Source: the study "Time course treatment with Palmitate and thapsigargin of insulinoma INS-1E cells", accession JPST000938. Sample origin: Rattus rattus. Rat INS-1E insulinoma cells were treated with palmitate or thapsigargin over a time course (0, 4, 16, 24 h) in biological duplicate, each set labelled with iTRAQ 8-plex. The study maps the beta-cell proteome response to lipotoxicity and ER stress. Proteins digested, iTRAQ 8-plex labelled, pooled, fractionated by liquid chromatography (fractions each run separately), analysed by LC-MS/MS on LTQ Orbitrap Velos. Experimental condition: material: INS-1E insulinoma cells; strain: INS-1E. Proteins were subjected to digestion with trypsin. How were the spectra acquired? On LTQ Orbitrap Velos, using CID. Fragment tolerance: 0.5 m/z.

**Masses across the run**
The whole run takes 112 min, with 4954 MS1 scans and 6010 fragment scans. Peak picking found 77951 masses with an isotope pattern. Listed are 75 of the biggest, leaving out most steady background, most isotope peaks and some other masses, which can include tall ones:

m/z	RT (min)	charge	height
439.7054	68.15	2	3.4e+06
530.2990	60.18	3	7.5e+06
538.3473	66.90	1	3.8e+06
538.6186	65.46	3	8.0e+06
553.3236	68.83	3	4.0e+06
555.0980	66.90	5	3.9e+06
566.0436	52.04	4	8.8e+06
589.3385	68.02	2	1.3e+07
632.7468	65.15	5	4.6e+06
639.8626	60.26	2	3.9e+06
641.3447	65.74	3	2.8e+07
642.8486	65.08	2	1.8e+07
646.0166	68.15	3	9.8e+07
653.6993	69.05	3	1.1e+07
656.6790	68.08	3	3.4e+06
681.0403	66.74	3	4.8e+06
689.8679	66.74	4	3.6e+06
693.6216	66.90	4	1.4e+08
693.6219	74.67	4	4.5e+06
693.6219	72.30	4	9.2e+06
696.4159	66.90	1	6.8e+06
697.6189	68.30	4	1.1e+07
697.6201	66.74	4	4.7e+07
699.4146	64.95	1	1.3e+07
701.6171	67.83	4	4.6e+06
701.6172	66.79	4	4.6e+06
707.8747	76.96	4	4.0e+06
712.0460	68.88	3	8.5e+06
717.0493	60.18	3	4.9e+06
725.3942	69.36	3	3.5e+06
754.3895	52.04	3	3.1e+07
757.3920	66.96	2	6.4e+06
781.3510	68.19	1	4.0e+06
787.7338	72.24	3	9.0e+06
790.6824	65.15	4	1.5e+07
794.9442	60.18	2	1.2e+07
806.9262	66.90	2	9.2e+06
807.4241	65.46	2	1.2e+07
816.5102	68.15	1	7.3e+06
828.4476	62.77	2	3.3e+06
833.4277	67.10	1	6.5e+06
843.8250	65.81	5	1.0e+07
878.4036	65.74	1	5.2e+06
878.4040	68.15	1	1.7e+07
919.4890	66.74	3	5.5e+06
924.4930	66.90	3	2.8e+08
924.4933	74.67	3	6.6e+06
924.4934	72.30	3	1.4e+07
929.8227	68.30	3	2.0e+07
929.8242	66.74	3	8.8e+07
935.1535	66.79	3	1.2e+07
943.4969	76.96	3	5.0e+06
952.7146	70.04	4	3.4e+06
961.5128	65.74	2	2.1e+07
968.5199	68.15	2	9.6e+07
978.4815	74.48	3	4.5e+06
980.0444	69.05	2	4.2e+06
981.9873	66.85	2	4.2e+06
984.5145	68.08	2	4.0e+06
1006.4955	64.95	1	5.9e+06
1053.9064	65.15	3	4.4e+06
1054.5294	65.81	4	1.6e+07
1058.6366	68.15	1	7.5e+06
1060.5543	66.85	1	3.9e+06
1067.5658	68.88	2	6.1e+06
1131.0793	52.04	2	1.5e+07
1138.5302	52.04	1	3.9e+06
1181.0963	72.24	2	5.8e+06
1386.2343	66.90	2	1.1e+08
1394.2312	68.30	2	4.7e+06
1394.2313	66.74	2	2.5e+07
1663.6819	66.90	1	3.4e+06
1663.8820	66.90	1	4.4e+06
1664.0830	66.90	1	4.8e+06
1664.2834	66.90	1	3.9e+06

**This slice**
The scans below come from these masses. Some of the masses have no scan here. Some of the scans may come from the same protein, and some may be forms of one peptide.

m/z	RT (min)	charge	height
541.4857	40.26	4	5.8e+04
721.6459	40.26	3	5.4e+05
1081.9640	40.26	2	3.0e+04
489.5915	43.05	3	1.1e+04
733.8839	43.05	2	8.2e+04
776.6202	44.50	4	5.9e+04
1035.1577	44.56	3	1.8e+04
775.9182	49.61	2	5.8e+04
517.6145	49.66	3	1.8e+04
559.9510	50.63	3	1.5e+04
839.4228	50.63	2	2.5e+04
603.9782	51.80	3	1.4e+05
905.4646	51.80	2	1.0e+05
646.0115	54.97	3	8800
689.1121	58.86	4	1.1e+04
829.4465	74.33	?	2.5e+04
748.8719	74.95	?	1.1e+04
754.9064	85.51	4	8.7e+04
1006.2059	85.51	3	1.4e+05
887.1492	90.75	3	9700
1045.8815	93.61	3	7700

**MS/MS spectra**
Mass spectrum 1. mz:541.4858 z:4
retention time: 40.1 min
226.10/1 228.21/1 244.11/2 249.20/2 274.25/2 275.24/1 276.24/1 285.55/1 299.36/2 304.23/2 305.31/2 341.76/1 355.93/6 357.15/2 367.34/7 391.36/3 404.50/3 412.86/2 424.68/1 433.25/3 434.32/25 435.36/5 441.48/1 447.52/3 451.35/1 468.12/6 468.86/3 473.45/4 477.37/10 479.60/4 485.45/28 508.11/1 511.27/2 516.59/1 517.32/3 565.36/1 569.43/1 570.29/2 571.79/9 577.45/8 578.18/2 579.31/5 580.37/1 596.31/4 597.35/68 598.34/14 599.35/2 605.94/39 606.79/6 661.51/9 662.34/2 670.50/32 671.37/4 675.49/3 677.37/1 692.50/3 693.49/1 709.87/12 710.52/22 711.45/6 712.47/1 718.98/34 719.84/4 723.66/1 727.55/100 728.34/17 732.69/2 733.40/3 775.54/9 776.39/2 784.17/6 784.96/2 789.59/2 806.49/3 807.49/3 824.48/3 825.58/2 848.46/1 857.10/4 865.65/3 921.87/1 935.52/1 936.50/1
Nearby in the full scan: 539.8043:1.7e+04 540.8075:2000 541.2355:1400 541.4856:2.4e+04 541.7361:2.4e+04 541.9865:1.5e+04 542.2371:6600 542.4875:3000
Peptide call: [+304.2054]-EYINEC[+57.0215]DSDYHEER - near certain, 99%
Protein: ubiquitinyl hydrolase 1 (Usp9x, A0A0G2K2C7, Rattus norvegicus)
Explained peaks: 304.23 = y2; 433.25 = y3; 434.32 = b1; 435.36 = b1 isotope; 477.37 = b5^2+; 485.45 = y11^3+; 570.29 = y4; 577.45 = y13^3+; 579.31 = b2-18; 580.37 = b2-18 isotope; 597.35 = b2; 598.34 = b2 isotope; 605.94 = y9^2+; 661.51 = y10-18^2+; 670.50 = y10^2+; 692.50 = b3-18; 693.49 = b3-18 isotope; 710.52 = b3; 711.45 = b3 isotope; 727.55 = y11^2+; 733.40 = y5; 806.49 = b4-18; 824.48 = b4; 825.58 = b4 isotope

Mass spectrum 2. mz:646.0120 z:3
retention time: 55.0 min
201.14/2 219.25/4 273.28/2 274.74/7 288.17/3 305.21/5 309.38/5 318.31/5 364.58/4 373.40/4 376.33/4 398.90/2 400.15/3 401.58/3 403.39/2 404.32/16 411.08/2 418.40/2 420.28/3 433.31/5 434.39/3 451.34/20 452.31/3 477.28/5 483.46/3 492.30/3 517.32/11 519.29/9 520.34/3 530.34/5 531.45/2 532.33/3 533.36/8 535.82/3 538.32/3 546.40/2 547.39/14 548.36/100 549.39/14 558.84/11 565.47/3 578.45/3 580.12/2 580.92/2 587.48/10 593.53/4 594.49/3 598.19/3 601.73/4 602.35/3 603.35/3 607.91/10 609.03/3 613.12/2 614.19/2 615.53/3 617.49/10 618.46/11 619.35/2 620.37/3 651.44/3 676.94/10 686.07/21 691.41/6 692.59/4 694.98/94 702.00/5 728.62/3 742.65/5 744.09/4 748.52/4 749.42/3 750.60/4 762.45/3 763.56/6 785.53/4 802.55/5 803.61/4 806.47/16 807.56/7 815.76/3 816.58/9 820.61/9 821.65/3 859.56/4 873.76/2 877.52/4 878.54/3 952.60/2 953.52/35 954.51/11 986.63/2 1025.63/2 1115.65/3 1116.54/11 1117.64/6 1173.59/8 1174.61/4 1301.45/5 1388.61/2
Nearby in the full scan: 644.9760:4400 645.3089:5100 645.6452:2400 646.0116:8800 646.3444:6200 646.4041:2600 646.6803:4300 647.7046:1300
Peptide call: [+304.2054]-DVTADFYGQSPK[+304.2054] - near certain, 99%
Protein: Dipeptidyl peptidase 2 (Dpp7, Q9EPB1, Rattus norvegicus)
Explained peaks: 420.28 = b1; 433.31 = y1-18; 451.34 = y1; 452.31 = y1 isotope; 477.28 = b6^2+; 492.30 = y6^2+; 519.29 = b2; 520.34 = b2 isotope; 530.34 = y2-18; 548.36 = y2; 549.39 = y2 isotope; 558.84 = b7^2+; 587.48 = b8^2+; 602.35 = b3-18; 617.49 = y3-18; 618.46 = y3-17; 619.35 = y3-17 isotope; 620.37 = b3; 686.07 = b10-18^2+; 691.41 = b4; 694.98 = b10^2+; 763.56 = y4; 806.47 = b5; 807.56 = b5 isotope; 820.61 = y5; 821.65 = y5 isotope; 953.52 = b6; 954.51 = b6 isotope; 1116.54 = b7; 1117.64 = b7 isotope; 1173.59 = b8; 1174.61 = b8 isotope; 1388.61 = b10

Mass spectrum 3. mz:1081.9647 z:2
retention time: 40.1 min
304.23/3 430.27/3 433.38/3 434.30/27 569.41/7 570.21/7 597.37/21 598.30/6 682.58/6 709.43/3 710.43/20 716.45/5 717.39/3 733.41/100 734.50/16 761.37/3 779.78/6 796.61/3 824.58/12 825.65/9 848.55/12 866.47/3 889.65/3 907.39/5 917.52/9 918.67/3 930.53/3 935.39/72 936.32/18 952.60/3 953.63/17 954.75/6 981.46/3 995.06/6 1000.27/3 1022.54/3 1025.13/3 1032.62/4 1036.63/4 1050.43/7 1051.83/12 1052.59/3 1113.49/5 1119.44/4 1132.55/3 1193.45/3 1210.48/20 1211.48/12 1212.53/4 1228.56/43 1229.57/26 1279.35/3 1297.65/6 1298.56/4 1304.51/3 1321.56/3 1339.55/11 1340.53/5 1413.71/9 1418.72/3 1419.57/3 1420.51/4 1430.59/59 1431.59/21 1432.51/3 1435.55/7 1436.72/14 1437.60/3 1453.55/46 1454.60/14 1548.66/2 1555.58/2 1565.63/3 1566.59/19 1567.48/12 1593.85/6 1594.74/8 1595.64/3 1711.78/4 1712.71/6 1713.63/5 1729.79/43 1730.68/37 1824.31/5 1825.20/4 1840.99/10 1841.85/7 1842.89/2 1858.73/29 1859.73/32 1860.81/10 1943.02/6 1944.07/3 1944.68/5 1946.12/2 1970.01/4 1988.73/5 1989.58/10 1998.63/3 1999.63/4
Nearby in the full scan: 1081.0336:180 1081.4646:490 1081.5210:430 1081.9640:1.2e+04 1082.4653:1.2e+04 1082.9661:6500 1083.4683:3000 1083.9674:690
Same neutral mass as scan 1, at another charge and at about the same time. The peaks in common include that scan's b1, b2, b3, b4, y2, y3 and y5.
Peptide call: [+304.2054]-EYINEC[+57.0215]DSDYHEER - near certain, 99%
Protein: ubiquitinyl hydrolase 1 (Usp9x, A0A0G2K2C7, Rattus norvegicus)
Explained peaks: 304.23 = y2; 433.38 = y3; 434.30 = b1; 569.41 = a2; 597.37 = b2; 598.30 = b2 isotope; 682.58 = a3; 710.43 = b3; 733.41 = y5; 734.50 = y5 isotope; 796.61 = a4; 824.58 = b4; 848.55 = y6; 935.39 = y7; 936.32 = y7 isotope; 953.63 = b5; 954.75 = b5 isotope; 1050.43 = y8; 1113.49 = b6; 1193.45 = y9-17; 1210.48 = y9; 1211.48 = y9 isotope; 1228.56 = b7; 1229.57 = b7 isotope; 1297.65 = b8-18; 1321.56 = y10-18; 1339.55 = y10; 1340.53 = y10 isotope; 1413.71 = b9-17; 1430.59 = b9; 1431.59 = b9 isotope; 1435.55 = y11-18; 1453.55 = y11; 1454.60 = y11 isotope; 1548.66 = y12-18; 1566.59 = y12; 1567.48 = y12 isotope; 1711.78 = y13-18; 1729.79 = y13; 1988.73 = b13

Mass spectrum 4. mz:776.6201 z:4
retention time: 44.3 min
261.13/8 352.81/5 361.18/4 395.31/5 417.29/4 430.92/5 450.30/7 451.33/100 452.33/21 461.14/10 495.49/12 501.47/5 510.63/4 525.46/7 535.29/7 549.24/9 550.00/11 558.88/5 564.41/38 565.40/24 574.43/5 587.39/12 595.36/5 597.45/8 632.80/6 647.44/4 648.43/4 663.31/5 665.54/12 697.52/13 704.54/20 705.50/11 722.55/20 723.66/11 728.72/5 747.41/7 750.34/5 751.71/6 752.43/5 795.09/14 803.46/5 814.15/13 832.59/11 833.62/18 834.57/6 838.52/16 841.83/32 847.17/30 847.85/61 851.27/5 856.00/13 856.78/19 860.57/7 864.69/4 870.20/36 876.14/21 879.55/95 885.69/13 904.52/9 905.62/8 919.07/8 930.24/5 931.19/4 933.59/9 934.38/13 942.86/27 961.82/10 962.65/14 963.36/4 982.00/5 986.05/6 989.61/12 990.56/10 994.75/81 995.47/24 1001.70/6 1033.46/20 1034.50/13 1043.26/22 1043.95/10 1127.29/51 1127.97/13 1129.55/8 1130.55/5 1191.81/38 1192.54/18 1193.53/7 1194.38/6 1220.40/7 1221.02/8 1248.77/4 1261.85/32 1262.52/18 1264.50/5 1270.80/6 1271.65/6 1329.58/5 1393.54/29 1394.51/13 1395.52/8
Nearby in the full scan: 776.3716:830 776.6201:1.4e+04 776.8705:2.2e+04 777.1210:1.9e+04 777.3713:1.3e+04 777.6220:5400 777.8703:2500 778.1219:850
Peptide call: [+42.0106]-AM[+15.9949]AEGERTEC[+57.0215]AEPPRDEPPAEGTLK[+304.2054] - near certain, 99%
Protein: Serine/threonine-protein phosphatase 5 (Ppp5c, P53042, Rattus norvegicus)
Explained peaks: 261.13 = b2; 451.33 = y1; 452.33 = y1 isotope; 461.14 = b4; 558.88 = y8^2+; 564.41 = y2; 597.45 = b10^2+; 632.80 = b11^2+; 665.54 = y3; 697.52 = b12^2+; 704.54 = y4-18; 722.55 = y4; 723.66 = y4 isotope; 803.46 = b7; 856.00 = y13^2+; 904.52 = y6-18 or b8; 994.75 = b17^2+; 1001.70 = y7-18; 1033.46 = b9; 1034.50 = b9 isotope; 1043.26 = b18^2+; 1127.29 = b20^2+; 1191.81 = b21^2+; 1264.50 = b11; 1393.54 = b12; 1394.51 = b12 isotope

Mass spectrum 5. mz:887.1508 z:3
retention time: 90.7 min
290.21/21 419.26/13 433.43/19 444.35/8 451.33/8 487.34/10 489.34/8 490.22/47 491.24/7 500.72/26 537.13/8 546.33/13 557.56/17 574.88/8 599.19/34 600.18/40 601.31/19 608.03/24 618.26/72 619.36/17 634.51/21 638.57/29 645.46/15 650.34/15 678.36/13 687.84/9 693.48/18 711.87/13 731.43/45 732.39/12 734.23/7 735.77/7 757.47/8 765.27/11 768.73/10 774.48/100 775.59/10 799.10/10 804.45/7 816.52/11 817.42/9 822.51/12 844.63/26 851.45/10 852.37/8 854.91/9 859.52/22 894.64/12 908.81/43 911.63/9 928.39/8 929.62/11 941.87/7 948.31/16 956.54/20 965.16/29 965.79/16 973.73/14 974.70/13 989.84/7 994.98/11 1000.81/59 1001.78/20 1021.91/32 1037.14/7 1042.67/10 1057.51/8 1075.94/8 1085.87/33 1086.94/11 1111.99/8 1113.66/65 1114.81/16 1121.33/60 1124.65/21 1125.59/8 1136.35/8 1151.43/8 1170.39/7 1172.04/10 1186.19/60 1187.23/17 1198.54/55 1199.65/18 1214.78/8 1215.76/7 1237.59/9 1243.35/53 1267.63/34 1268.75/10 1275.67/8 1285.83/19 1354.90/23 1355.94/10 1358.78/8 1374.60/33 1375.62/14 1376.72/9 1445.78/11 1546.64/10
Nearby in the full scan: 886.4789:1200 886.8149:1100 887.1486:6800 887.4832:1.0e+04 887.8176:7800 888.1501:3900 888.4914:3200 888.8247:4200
Peptide call: [+304.2054]-QLVEIILTAC[+57.0215]P[+15.9949]QELIQAEDR - likely, 70%
Protein: Nucleoporin 205 (Nup205, A0A8I5ZJ67, Rattus norvegicus), if the peptide is right
Explained peaks: 290.21 = y2; 419.26 = y3; 487.34 = y8^2+; 490.22 = y4; 491.24 = y4 isotope; 546.33 = b2; 608.03 = y10^2+ or b8^2+; 618.26 = y5; 619.36 = y5 isotope; 645.46 = b3; 687.84 = y11^2+; 731.43 = y6; 732.39 = y6 isotope; 757.47 = b4-17; 774.48 = b4; 775.59 = b4 isotope; 859.52 = a5; 908.81 = b13^2+; 965.16 = b14^2+; 1021.91 = b15^2+; 1057.51 = y18^2+; 1085.87 = b16^2+; 1113.66 = b7; 1114.81 = b7 isotope; 1121.33 = b17^2+; 1214.78 = b8; 1215.76 = b8 isotope; 1243.35 = b19^2+; 1285.83 = b9; 1374.60 = y11; 1375.62 = y11 isotope; 1445.78 = b10 or y12; 1546.64 = y13

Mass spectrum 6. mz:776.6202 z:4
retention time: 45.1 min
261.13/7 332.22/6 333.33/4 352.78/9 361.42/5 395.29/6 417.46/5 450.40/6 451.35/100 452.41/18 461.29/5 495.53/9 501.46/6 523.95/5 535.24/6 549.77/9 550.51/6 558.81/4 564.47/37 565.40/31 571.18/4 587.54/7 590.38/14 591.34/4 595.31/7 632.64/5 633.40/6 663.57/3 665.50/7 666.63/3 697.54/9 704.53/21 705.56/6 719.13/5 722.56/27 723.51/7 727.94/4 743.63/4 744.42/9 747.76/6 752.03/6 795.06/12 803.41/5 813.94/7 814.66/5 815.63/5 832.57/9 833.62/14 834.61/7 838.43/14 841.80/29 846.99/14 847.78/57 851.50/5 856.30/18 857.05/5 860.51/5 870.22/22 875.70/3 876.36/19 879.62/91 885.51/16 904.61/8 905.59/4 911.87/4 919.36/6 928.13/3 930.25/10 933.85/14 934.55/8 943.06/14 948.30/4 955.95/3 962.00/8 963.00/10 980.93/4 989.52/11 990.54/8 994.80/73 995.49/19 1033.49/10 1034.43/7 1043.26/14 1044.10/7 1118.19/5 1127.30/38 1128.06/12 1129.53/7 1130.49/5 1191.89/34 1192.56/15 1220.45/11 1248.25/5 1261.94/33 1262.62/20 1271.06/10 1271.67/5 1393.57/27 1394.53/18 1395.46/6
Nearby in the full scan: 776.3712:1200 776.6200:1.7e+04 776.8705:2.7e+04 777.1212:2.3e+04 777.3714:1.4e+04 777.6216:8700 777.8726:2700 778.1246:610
Same precursor as scan 4. Recurring here: scan 4's b18^2+, b20^2+, b21^2+, y1, y2, y3, y4 and y13^2+.
Peptide call: [+42.0106]-AM[+15.9949]AEGERTEC[+57.0215]AEPPRDEPPAEGTLK[+304.2054] - near certain, 99%
Protein: Serine/threonine-protein phosphatase 5 (Ppp5c, P53042, Rattus norvegicus)
Explained peaks: 261.13 = b2; 332.22 = b3; 451.35 = y1; 452.41 = y1 isotope; 461.29 = b4; 564.47 = y2; 665.50 = y3; 666.63 = y3 isotope; 697.54 = b12^2+; 704.53 = y4-18; 722.56 = y4; 723.51 = y4 isotope; 803.41 = b7; 833.62 = y5-18; 846.99 = y13-18^2+; 847.78 = b23^3+; 851.50 = y5; 856.30 = y13^2+; 930.25 = b16^2+; 994.80 = b17^2+; 1033.49 = b9; 1034.43 = b9 isotope; 1043.26 = b18^2+; 1127.30 = b20^2+; 1191.89 = b21^2+; 1220.45 = b22^2+ or y19-18^2+; 1261.94 = b23-18^2+ or b23-17^2+; 1393.57 = b12; 1394.53 = b12 isotope

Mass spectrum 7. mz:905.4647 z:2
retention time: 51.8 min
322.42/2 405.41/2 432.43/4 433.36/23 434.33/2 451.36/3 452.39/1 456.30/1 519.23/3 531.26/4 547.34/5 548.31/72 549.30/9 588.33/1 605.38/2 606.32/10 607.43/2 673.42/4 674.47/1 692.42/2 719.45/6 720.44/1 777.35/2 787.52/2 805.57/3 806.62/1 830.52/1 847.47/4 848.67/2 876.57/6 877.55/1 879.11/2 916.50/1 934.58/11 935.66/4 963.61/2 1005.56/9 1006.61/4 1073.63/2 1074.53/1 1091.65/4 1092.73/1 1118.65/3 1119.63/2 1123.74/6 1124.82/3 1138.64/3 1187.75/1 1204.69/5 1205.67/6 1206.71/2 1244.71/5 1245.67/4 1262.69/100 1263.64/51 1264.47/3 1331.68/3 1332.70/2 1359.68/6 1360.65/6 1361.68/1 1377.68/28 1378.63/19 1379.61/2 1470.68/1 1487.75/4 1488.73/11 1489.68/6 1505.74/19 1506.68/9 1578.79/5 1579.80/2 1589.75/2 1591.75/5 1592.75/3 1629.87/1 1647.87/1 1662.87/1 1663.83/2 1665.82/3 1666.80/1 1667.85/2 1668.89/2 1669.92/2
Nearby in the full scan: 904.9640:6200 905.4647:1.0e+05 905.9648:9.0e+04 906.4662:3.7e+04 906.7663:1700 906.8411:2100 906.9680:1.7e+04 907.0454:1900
Peptide call: [+304.2054]-QN[+0.9840]GSLASQISSAEGR - near certain, 99%
Protein: RING-type E3 ubiquitin transferase (Pja1, A0A8I6AEG5, Rattus norvegicus)
Explained peaks: 432.43 = y4; 433.36 = b1; 434.33 = b1 isotope; 519.23 = y5; 531.26 = b2-17; 548.31 = b2; 549.30 = b2 isotope; 605.38 = b3; 606.32 = y6; 607.43 = y6 isotope; 692.42 = b4; 719.45 = y7; 720.44 = y7 isotope; 805.57 = b5; 806.62 = b5 isotope; 847.47 = y8; 876.57 = b6; 877.55 = b6 isotope; 934.58 = y9; 963.61 = b7; 1005.56 = y10; 1006.61 = y10 isotope; 1091.65 = b8; 1092.73 = b8 isotope; 1118.65 = y11; 1119.63 = y11 isotope; 1204.69 = b9; 1205.67 = y12; 1206.71 = y12 isotope; 1244.71 = y13-18; 1262.69 = y13; 1263.64 = y13 isotope; 1359.68 = y14-18; 1377.68 = y14; 1378.63 = y14 isotope; 1578.79 = b13; 1579.80 = b13 isotope

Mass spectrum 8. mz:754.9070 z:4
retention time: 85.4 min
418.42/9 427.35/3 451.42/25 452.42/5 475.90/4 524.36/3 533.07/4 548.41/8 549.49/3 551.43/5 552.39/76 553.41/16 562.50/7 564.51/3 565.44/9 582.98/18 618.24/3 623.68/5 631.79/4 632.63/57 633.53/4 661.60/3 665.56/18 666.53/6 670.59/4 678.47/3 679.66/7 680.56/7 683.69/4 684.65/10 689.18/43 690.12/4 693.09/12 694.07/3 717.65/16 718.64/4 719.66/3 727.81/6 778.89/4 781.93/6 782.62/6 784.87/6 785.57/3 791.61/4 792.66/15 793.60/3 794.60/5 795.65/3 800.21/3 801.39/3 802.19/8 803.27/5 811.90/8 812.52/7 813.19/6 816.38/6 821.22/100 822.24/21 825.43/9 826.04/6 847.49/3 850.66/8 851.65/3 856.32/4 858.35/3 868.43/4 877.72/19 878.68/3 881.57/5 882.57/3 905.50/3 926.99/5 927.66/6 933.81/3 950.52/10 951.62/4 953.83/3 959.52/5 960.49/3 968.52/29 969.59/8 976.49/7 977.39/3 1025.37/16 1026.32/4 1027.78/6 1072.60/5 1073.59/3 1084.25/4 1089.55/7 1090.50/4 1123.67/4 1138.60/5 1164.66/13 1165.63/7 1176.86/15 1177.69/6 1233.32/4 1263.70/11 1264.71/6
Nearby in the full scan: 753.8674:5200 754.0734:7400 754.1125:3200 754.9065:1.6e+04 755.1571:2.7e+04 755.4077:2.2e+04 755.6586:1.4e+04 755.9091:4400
Peptide call: [+304.2054]-LFNDSSPVVLGESW[+31.9898]DALNAITK[+304.2054] - very likely, 85%
Protein: Stalled ribosome sensor GCN1 (Gcn1, F1LRI5, Rattus norvegicus)
Explained peaks: 418.42 = b1; 451.42 = y1; 452.42 = y1 isotope; 552.39 = y2; 553.41 = y2 isotope; 565.44 = b2; 582.98 = b8^2+; 632.63 = b9^2+; 665.56 = y3; 666.53 = y3 isotope; 684.65 = y9^2+; 689.18 = b10^2+; 717.65 = b11^2+; 792.66 = y11^2+; 794.60 = b4; 795.65 = b4 isotope; 821.22 = y12^2+; 825.43 = b13^2+; 850.66 = y5; 851.65 = y5 isotope; 877.72 = y13^2+; 881.57 = b5; 882.57 = b5 isotope; 950.52 = b6-18; 968.52 = b6; 969.59 = b6 isotope; 1025.37 = y16^2+; 1164.66 = b8; 1165.63 = b8 isotope; 1176.86 = b19^2+; 1263.70 = b9; 1264.71 = b9 isotope

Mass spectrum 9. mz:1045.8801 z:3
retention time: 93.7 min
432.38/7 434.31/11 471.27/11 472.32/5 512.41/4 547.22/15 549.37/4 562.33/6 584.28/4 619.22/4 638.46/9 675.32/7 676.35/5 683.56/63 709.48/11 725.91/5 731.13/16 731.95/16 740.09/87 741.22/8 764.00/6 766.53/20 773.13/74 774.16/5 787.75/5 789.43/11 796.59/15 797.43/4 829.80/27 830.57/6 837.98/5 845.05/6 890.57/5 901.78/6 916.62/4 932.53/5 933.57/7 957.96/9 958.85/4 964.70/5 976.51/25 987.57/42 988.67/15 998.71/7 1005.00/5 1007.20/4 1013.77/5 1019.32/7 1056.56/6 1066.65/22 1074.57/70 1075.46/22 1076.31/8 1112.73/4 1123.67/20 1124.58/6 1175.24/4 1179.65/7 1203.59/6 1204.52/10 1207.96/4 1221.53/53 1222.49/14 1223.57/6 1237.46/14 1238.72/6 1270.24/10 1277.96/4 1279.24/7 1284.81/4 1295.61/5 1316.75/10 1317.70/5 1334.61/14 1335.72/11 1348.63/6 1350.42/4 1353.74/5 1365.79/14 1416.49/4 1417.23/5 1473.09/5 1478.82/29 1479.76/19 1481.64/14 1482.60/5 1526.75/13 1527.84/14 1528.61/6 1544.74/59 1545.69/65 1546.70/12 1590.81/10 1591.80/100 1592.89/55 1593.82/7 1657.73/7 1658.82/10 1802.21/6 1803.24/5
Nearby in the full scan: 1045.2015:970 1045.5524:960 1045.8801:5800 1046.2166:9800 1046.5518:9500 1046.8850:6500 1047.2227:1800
Peptide call: [+304.2054]-EFGAGPLFNQILPLLM[+15.9949]SPTLEDQER - near certain, 99%
Protein: Splicing factor 3B subunit 1 (Sf3b1, G3V7T6, Rattus norvegicus)
Explained peaks: 434.31 = b1; 547.22 = y4; 638.46 = b3; 683.56 = b10^2+; 709.48 = b4; 740.09 = b11^2+; 766.53 = b5; 773.13 = y13^2+; 789.43 = y6; 796.59 = b12^2+; 829.80 = y14^2+; 845.05 = b13^2+; 890.57 = y7; 957.96 = b15^2+; 976.51 = b7; 987.57 = y8; 988.67 = y8 isotope; 1007.20 = y17^2+; 1056.56 = y9-18; 1074.57 = y9; 1075.46 = y9 isotope; 1123.67 = b8 or b18^2+; 1203.59 = y10-18; 1204.52 = y10-17; 1221.53 = y10; 1222.49 = y10 isotope; 1237.46 = b9; 1334.61 = y11; 1335.72 = y11 isotope; 1348.63 = b10-17; 1365.79 = b10; 1478.82 = b11; 1479.76 = b11 isotope; 1481.64 = b24^2+; 1526.75 = y13-18; 1544.74 = y13; 1545.69 = y13 isotope; 1591.80 = b12; 1592.89 = b12 isotope; 1657.73 = y14

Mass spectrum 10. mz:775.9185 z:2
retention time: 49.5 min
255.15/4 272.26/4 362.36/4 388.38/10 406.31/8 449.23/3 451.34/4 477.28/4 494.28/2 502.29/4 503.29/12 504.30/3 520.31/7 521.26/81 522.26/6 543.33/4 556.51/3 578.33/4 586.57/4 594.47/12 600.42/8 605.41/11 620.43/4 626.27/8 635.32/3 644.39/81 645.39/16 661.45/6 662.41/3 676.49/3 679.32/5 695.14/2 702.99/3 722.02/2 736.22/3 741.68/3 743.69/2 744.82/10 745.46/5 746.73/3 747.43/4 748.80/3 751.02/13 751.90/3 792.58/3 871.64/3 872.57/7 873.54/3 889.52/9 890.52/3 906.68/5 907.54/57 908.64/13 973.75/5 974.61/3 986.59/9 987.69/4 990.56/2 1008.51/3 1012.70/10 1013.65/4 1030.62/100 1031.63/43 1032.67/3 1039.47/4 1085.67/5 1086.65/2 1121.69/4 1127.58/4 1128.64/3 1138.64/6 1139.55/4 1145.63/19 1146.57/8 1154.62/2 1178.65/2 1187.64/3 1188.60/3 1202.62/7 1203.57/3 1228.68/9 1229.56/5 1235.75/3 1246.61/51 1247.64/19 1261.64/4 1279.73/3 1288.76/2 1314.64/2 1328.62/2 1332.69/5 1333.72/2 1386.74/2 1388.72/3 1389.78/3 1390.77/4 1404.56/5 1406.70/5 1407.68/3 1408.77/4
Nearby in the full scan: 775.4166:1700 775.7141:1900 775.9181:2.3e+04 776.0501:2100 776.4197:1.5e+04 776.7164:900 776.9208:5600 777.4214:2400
Peptide call: [+304.2054]-TDGTLDTLGTPR - near certain, 99%
Protein: Aftiphilin (Aftph, A0A8I5ZX25, Rattus norvegicus)
Explained peaks: 255.15 = y2-17; 272.26 = y2; 406.31 = b1; 503.29 = b2-18; 504.30 = b2-18 isotope; 521.26 = b2; 522.26 = b2 isotope; 543.33 = y5; 578.33 = b3; 644.39 = y6; 645.39 = y6 isotope; 661.45 = b4-18; 679.32 = b4; 792.58 = b5; 872.57 = y8; 873.54 = y8 isotope; 889.52 = b6-18; 890.52 = b6-18 isotope; 907.54 = b6; 908.64 = b6 isotope; 990.56 = b7-18; 1008.51 = b7; 1030.62 = y10; 1031.63 = y10 isotope; 1121.69 = b8; 1127.58 = y11-18; 1145.63 = y11; 1146.57 = y11 isotope; 1178.65 = b9; 1261.64 = b10-18; 1279.73 = b10

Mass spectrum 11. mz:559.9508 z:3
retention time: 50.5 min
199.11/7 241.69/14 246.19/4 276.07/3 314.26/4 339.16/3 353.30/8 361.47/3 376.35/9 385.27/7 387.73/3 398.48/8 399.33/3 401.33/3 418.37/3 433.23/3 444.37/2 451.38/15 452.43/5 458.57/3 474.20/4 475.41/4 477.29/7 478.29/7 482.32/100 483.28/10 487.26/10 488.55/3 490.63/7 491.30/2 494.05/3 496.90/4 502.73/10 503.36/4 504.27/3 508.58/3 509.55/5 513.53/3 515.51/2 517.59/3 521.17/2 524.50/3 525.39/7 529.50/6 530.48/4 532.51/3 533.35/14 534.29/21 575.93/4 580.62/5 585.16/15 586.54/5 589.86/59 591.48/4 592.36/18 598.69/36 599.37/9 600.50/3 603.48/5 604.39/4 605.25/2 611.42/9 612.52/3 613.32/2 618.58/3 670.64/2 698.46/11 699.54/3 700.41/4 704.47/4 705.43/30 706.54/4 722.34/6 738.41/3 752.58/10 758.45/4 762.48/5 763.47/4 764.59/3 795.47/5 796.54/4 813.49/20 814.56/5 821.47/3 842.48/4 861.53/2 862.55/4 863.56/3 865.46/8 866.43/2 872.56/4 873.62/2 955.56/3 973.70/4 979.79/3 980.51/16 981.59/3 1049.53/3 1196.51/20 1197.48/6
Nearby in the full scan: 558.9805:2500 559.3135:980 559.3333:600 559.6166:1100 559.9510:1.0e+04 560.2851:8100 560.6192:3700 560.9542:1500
Peptide call: [+304.2054]-ATDIC[+57.0215]DSEPPLR - near certain, 99%
Protein: Poly [ADP-ribose] polymerase (Parp4, A0A096MK99, Rattus norvegicus)
Explained peaks: 241.69 = y4^2+; 353.30 = b4^2+; 376.35 = b1; 385.27 = y3; 477.29 = b2; 482.32 = y4; 483.28 = y4 isotope; 487.26 = y8^2+; 534.29 = b7^2+; 589.86 = b8-18^2+; 592.36 = b3; 598.69 = b8^2+; 611.42 = y5; 612.52 = y5 isotope; 698.46 = y6; 699.54 = y6 isotope; 705.43 = b4; 706.54 = b4 isotope; 752.58 = b11^2+; 813.49 = y7; 814.56 = y7 isotope; 865.46 = b5; 866.43 = b5 isotope; 980.51 = b6; 981.59 = b6 isotope; 1049.53 = b7-18; 1196.51 = b8; 1197.48 = b8 isotope

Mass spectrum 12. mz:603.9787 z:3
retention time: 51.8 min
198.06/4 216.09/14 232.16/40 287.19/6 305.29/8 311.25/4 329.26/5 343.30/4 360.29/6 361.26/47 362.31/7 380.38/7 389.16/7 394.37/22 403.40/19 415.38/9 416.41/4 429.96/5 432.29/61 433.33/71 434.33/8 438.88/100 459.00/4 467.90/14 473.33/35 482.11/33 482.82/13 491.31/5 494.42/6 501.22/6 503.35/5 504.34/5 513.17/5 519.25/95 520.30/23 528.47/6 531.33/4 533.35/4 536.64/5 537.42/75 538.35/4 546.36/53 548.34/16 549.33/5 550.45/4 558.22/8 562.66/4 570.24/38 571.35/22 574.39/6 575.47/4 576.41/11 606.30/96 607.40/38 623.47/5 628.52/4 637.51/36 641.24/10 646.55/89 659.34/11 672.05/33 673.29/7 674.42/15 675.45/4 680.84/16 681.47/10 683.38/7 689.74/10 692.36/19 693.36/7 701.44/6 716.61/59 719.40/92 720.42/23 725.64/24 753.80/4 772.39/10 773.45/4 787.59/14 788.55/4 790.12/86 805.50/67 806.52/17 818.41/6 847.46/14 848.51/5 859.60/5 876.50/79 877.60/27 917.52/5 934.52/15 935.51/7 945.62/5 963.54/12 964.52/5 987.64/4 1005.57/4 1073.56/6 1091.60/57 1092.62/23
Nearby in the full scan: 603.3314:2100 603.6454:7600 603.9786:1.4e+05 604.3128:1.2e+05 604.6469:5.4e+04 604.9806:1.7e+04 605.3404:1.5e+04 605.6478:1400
Same neutral mass as scan 7, in a different charge state and at about the same time. The peaks in common include scan 7's b8, y4, y5, y6, y7, y8, y9 and y10.
Peptide call: [+304.2054]-QN[+0.9840]GSLASQISSAEGR - likely, 80% / [+304.2054]-Q[+0.9840]NGSLASQISSAEGR - long shot, 20%
These differ only in where the modification sits.
Protein: RING-type E3 ubiquitin transferase (Pja1, A0A8I6AEG5, Rattus norvegicus)
Explained peaks, taking the likeliest candidate: 232.16 = y2; 343.30 = y3-18; 360.29 = y7^2+; 361.26 = y3; 362.31 = y3 isotope; 403.40 = b5^2+; 415.38 = y8-18^2+; 432.29 = y4; 433.33 = b1; 434.33 = b1 isotope; 467.90 = y9^2+; 473.33 = b7-18^2+; 482.11 = b7^2+; 503.35 = y10^2+; 519.25 = y5; 531.33 = b2-17; 537.42 = b8-18^2+; 546.36 = b8^2+; 548.34 = b2; 549.33 = b2 isotope; 606.30 = y6; 607.40 = y6 isotope; 637.51 = b10-18^2+; 646.55 = b10^2+; 674.42 = b4-18; 689.74 = y14^2+ or b11^2+; 692.36 = b4; 693.36 = b4 isotope; 716.61 = b12-18^2+; 719.40 = y7; 720.42 = y7 isotope; 725.64 = b12^2+; 790.12 = b13^2+; 805.50 = b5; 806.52 = b5 isotope; 818.41 = b14^2+; 847.46 = y8; 876.50 = b6; 877.60 = b6 isotope; 934.52 = y9; 935.51 = y9 isotope; 963.54 = b7; 964.52 = b7 isotope; 1005.57 = y10; 1073.56 = b8-18; 1091.60 = b8; 1092.62 = b8 isotope

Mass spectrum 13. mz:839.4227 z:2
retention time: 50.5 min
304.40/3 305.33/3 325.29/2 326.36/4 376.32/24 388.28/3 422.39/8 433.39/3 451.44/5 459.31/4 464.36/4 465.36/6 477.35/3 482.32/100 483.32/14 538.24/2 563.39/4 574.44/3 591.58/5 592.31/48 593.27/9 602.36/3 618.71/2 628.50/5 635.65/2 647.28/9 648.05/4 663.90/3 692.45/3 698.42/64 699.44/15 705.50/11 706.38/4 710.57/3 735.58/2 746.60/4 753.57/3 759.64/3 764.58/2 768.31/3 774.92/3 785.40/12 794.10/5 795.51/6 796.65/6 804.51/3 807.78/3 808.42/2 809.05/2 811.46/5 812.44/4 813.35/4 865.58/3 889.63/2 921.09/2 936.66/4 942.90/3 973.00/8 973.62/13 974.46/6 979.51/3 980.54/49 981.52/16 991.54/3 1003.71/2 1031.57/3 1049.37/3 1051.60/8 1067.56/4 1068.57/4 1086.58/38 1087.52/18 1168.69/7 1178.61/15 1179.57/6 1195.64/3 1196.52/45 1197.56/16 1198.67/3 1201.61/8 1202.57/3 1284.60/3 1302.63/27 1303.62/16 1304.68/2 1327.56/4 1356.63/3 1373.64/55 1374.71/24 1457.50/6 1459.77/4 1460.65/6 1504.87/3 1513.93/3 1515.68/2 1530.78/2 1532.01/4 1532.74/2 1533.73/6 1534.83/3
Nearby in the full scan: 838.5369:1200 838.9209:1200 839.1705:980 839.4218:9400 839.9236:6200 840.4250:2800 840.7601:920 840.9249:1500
The same neutral mass as scan 11, in a different charge state and at about the same time. The peaks in common include that scan's b2, b3, b4, b5, b6, b8, y4 and y6.
Peptide call: [+304.2054]-ATDIC[+57.0215]DSEPPLR - near certain, 99%
Protein: Poly [ADP-ribose] polymerase (Parp4, A0A096MK99, Rattus norvegicus)
Explained peaks: 376.32 = b1; 459.31 = b2-18; 464.36 = y4-18; 465.36 = y4-17; 477.35 = b2; 482.32 = y4; 483.32 = y4 isotope; 574.44 = b3-18; 592.31 = b3; 593.27 = b3 isotope; 698.42 = y6; 699.44 = y6 isotope; 705.50 = b4; 706.38 = b4 isotope; 795.51 = y7-18; 865.58 = b5; 973.62 = y8; 974.46 = y8 isotope; 980.54 = b6; 981.52 = b6 isotope; 1067.56 = b7; 1086.58 = y9; 1087.52 = y9 isotope; 1178.61 = b8-18; 1179.57 = b8-18 isotope; 1196.52 = b8; 1197.56 = b8 isotope; 1201.61 = y10; 1202.57 = y10 isotope; 1284.60 = y11-18; 1302.63 = y11; 1303.62 = y11 isotope

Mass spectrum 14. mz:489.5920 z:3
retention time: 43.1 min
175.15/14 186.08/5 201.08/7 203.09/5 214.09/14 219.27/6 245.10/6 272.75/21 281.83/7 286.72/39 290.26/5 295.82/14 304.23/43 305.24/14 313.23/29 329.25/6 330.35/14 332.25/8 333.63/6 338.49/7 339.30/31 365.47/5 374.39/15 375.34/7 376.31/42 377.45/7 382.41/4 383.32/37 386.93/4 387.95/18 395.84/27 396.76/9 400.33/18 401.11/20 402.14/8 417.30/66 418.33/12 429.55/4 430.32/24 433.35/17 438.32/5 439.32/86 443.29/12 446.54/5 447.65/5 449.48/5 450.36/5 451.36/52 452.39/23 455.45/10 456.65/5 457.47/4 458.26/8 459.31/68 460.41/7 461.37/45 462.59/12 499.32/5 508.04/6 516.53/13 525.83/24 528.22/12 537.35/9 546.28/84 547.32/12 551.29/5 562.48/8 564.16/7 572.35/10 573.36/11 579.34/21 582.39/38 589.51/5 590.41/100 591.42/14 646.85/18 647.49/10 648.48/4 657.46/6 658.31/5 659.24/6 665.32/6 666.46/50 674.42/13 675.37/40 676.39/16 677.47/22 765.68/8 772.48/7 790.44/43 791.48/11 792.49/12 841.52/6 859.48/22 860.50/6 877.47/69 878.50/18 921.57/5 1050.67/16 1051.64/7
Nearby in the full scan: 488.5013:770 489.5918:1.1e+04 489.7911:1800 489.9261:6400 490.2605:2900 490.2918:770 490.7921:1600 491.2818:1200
Peptide call: [+304.2054]-ATISDEEIER - near certain, 99%
Protein: Charged multivesicular body protein 2B (Chmp2b, A0A8I6AB52, Rattus norvegicus)
Explained peaks: 175.15 = y1; 304.23 = y2; 376.31 = b1; 377.45 = b1 isotope; 387.95 = b5-18^2+; 395.84 = y6^2+; 417.30 = y3; 418.33 = y3 isotope; 439.32 = y7^2+; 459.31 = b2-18; 460.41 = b2-18 isotope; 461.37 = b6^2+; 525.83 = b7^2+; 546.28 = y4 or y9^2+; 562.48 = a3; 572.35 = b3-18; 582.39 = b8^2+; 590.41 = b3; 591.42 = b3 isotope; 646.85 = b9^2+; 675.37 = y5; 676.39 = y5 isotope; 677.47 = b4; 790.44 = y6; 791.48 = y6 isotope; 792.49 = b5; 877.47 = y7; 878.50 = y7 isotope; 921.57 = b6; 1050.67 = b7; 1051.64 = b7 isotope

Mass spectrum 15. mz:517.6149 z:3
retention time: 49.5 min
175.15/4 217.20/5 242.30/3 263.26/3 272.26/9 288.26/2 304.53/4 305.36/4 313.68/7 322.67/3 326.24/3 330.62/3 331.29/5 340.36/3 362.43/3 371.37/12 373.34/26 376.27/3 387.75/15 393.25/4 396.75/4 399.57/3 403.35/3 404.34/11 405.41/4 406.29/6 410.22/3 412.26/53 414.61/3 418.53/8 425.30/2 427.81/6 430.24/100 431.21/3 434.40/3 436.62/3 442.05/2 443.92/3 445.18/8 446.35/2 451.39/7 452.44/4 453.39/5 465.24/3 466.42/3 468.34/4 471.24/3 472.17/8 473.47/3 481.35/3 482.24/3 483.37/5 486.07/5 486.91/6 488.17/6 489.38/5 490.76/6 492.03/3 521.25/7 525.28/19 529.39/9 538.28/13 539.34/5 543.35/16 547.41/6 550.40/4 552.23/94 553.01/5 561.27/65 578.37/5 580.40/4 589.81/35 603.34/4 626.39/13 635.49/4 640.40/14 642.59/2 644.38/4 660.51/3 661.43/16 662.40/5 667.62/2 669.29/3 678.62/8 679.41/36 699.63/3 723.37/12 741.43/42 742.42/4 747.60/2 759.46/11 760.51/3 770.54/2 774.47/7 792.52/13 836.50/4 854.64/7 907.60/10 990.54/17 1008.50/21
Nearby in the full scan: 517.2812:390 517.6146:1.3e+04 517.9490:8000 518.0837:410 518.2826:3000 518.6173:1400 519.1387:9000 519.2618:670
The same neutral mass as scan 10, at another charge and at about the same time. Shared peaks include scan 10's b3, b4, b5, b6, b7, y2, y5 and y6.
Peptide call: [+304.2054]-TDGTLDTLGTPR - near certain, 99%
Protein: Aftiphilin (Aftph, A0A8I5ZX25, Rattus norvegicus)
Explained peaks: 175.15 = y1; 272.26 = y2; 371.37 = y7-18^2+; 373.34 = y3; 406.29 = b1; 412.26 = y4-18; 430.24 = y4; 431.21 = y4 isotope; 521.25 = b2; 525.28 = y5-18; 543.35 = y5; 550.40 = a3; 552.23 = b8-18^2+; 561.27 = b8^2+; 578.37 = b3; 589.81 = b9^2+; 626.39 = y6-18; 640.40 = b10^2+; 644.38 = y6; 661.43 = b4-18; 662.40 = b4-18 isotope; 679.41 = b4; 759.46 = y7; 760.51 = y7 isotope; 774.47 = b5-18; 792.52 = b5; 907.60 = b6; 990.54 = b7-18; 1008.50 = b7

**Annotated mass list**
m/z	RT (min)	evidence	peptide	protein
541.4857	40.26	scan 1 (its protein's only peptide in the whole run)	[+304.2054]-EYINEC[+57.0215]DSDYHEER	Usp9x (rests on one peptide)
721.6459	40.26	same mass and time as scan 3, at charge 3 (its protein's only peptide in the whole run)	[+304.2054]-EYINEC[+57.0215]DSDYHEER	Usp9x (rests on one peptide)
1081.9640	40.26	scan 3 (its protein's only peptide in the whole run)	[+304.2054]-EYINEC[+57.0215]DSDYHEER	Usp9x (rests on one peptide)
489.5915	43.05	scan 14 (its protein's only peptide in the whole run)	[+304.2054]-ATISDEEIER	Chmp2b (rests on one peptide)
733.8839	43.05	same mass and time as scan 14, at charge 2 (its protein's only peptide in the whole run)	[+304.2054]-ATISDEEIER	Chmp2b (rests on one peptide)
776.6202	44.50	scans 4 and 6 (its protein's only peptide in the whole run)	[+42.0106]-AM[+15.9949]AEGERTEC[+57.0215]AEPPRDEPPAEGTLK[+304.2054]	Ppp5c (rests on one peptide)
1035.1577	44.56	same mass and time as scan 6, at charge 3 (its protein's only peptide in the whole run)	[+42.0106]-AM[+15.9949]AEGERTEC[+57.0215]AEPPRDEPPAEGTLK[+304.2054]	Ppp5c (rests on one peptide)
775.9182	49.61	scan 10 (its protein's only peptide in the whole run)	[+304.2054]-TDGTLDTLGTPR	Aftph (rests on one peptide)
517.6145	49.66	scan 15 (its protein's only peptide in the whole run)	[+304.2054]-TDGTLDTLGTPR	Aftph (rests on one peptide)
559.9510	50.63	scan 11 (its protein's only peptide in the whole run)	[+304.2054]-ATDIC[+57.0215]DSEPPLR	Parp4 (rests on one peptide)
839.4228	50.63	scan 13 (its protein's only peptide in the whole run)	[+304.2054]-ATDIC[+57.0215]DSEPPLR	Parp4 (rests on one peptide)
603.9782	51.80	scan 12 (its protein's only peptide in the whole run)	[+304.2054]-QN[+0.9840]GSLASQISSAEGR (site uncertain)	Pja1 (rests on one peptide)
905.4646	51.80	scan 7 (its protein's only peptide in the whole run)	[+304.2054]-QN[+0.9840]GSLASQISSAEGR	Pja1 (rests on one peptide)
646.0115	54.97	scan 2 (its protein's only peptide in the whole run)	[+304.2054]-DVTADFYGQSPK[+304.2054]	Dpp7 (rests on one peptide)
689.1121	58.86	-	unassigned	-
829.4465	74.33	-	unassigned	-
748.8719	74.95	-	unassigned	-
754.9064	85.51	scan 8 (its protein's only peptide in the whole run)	[+304.2054]-LFNDSSPVVLGESW[+31.9898]DALNAITK[+304.2054]	Gcn1 (rests on one peptide)
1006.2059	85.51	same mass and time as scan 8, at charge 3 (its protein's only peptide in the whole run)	[+304.2054]-LFNDSSPVVLGESW[+31.9898]DALNAITK[+304.2054]	Gcn1 (rests on one peptide)
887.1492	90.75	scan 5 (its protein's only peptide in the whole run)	[+304.2054]-QLVEIILTAC[+57.0215]P[+15.9949]QELIQAEDR (uncertain)	Nup205, if the peptide is right (rests on one peptide)
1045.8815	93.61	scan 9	[+304.2054]-EFGAGPLFNQILPLLM[+15.9949]SPTLEDQER	Sf3b1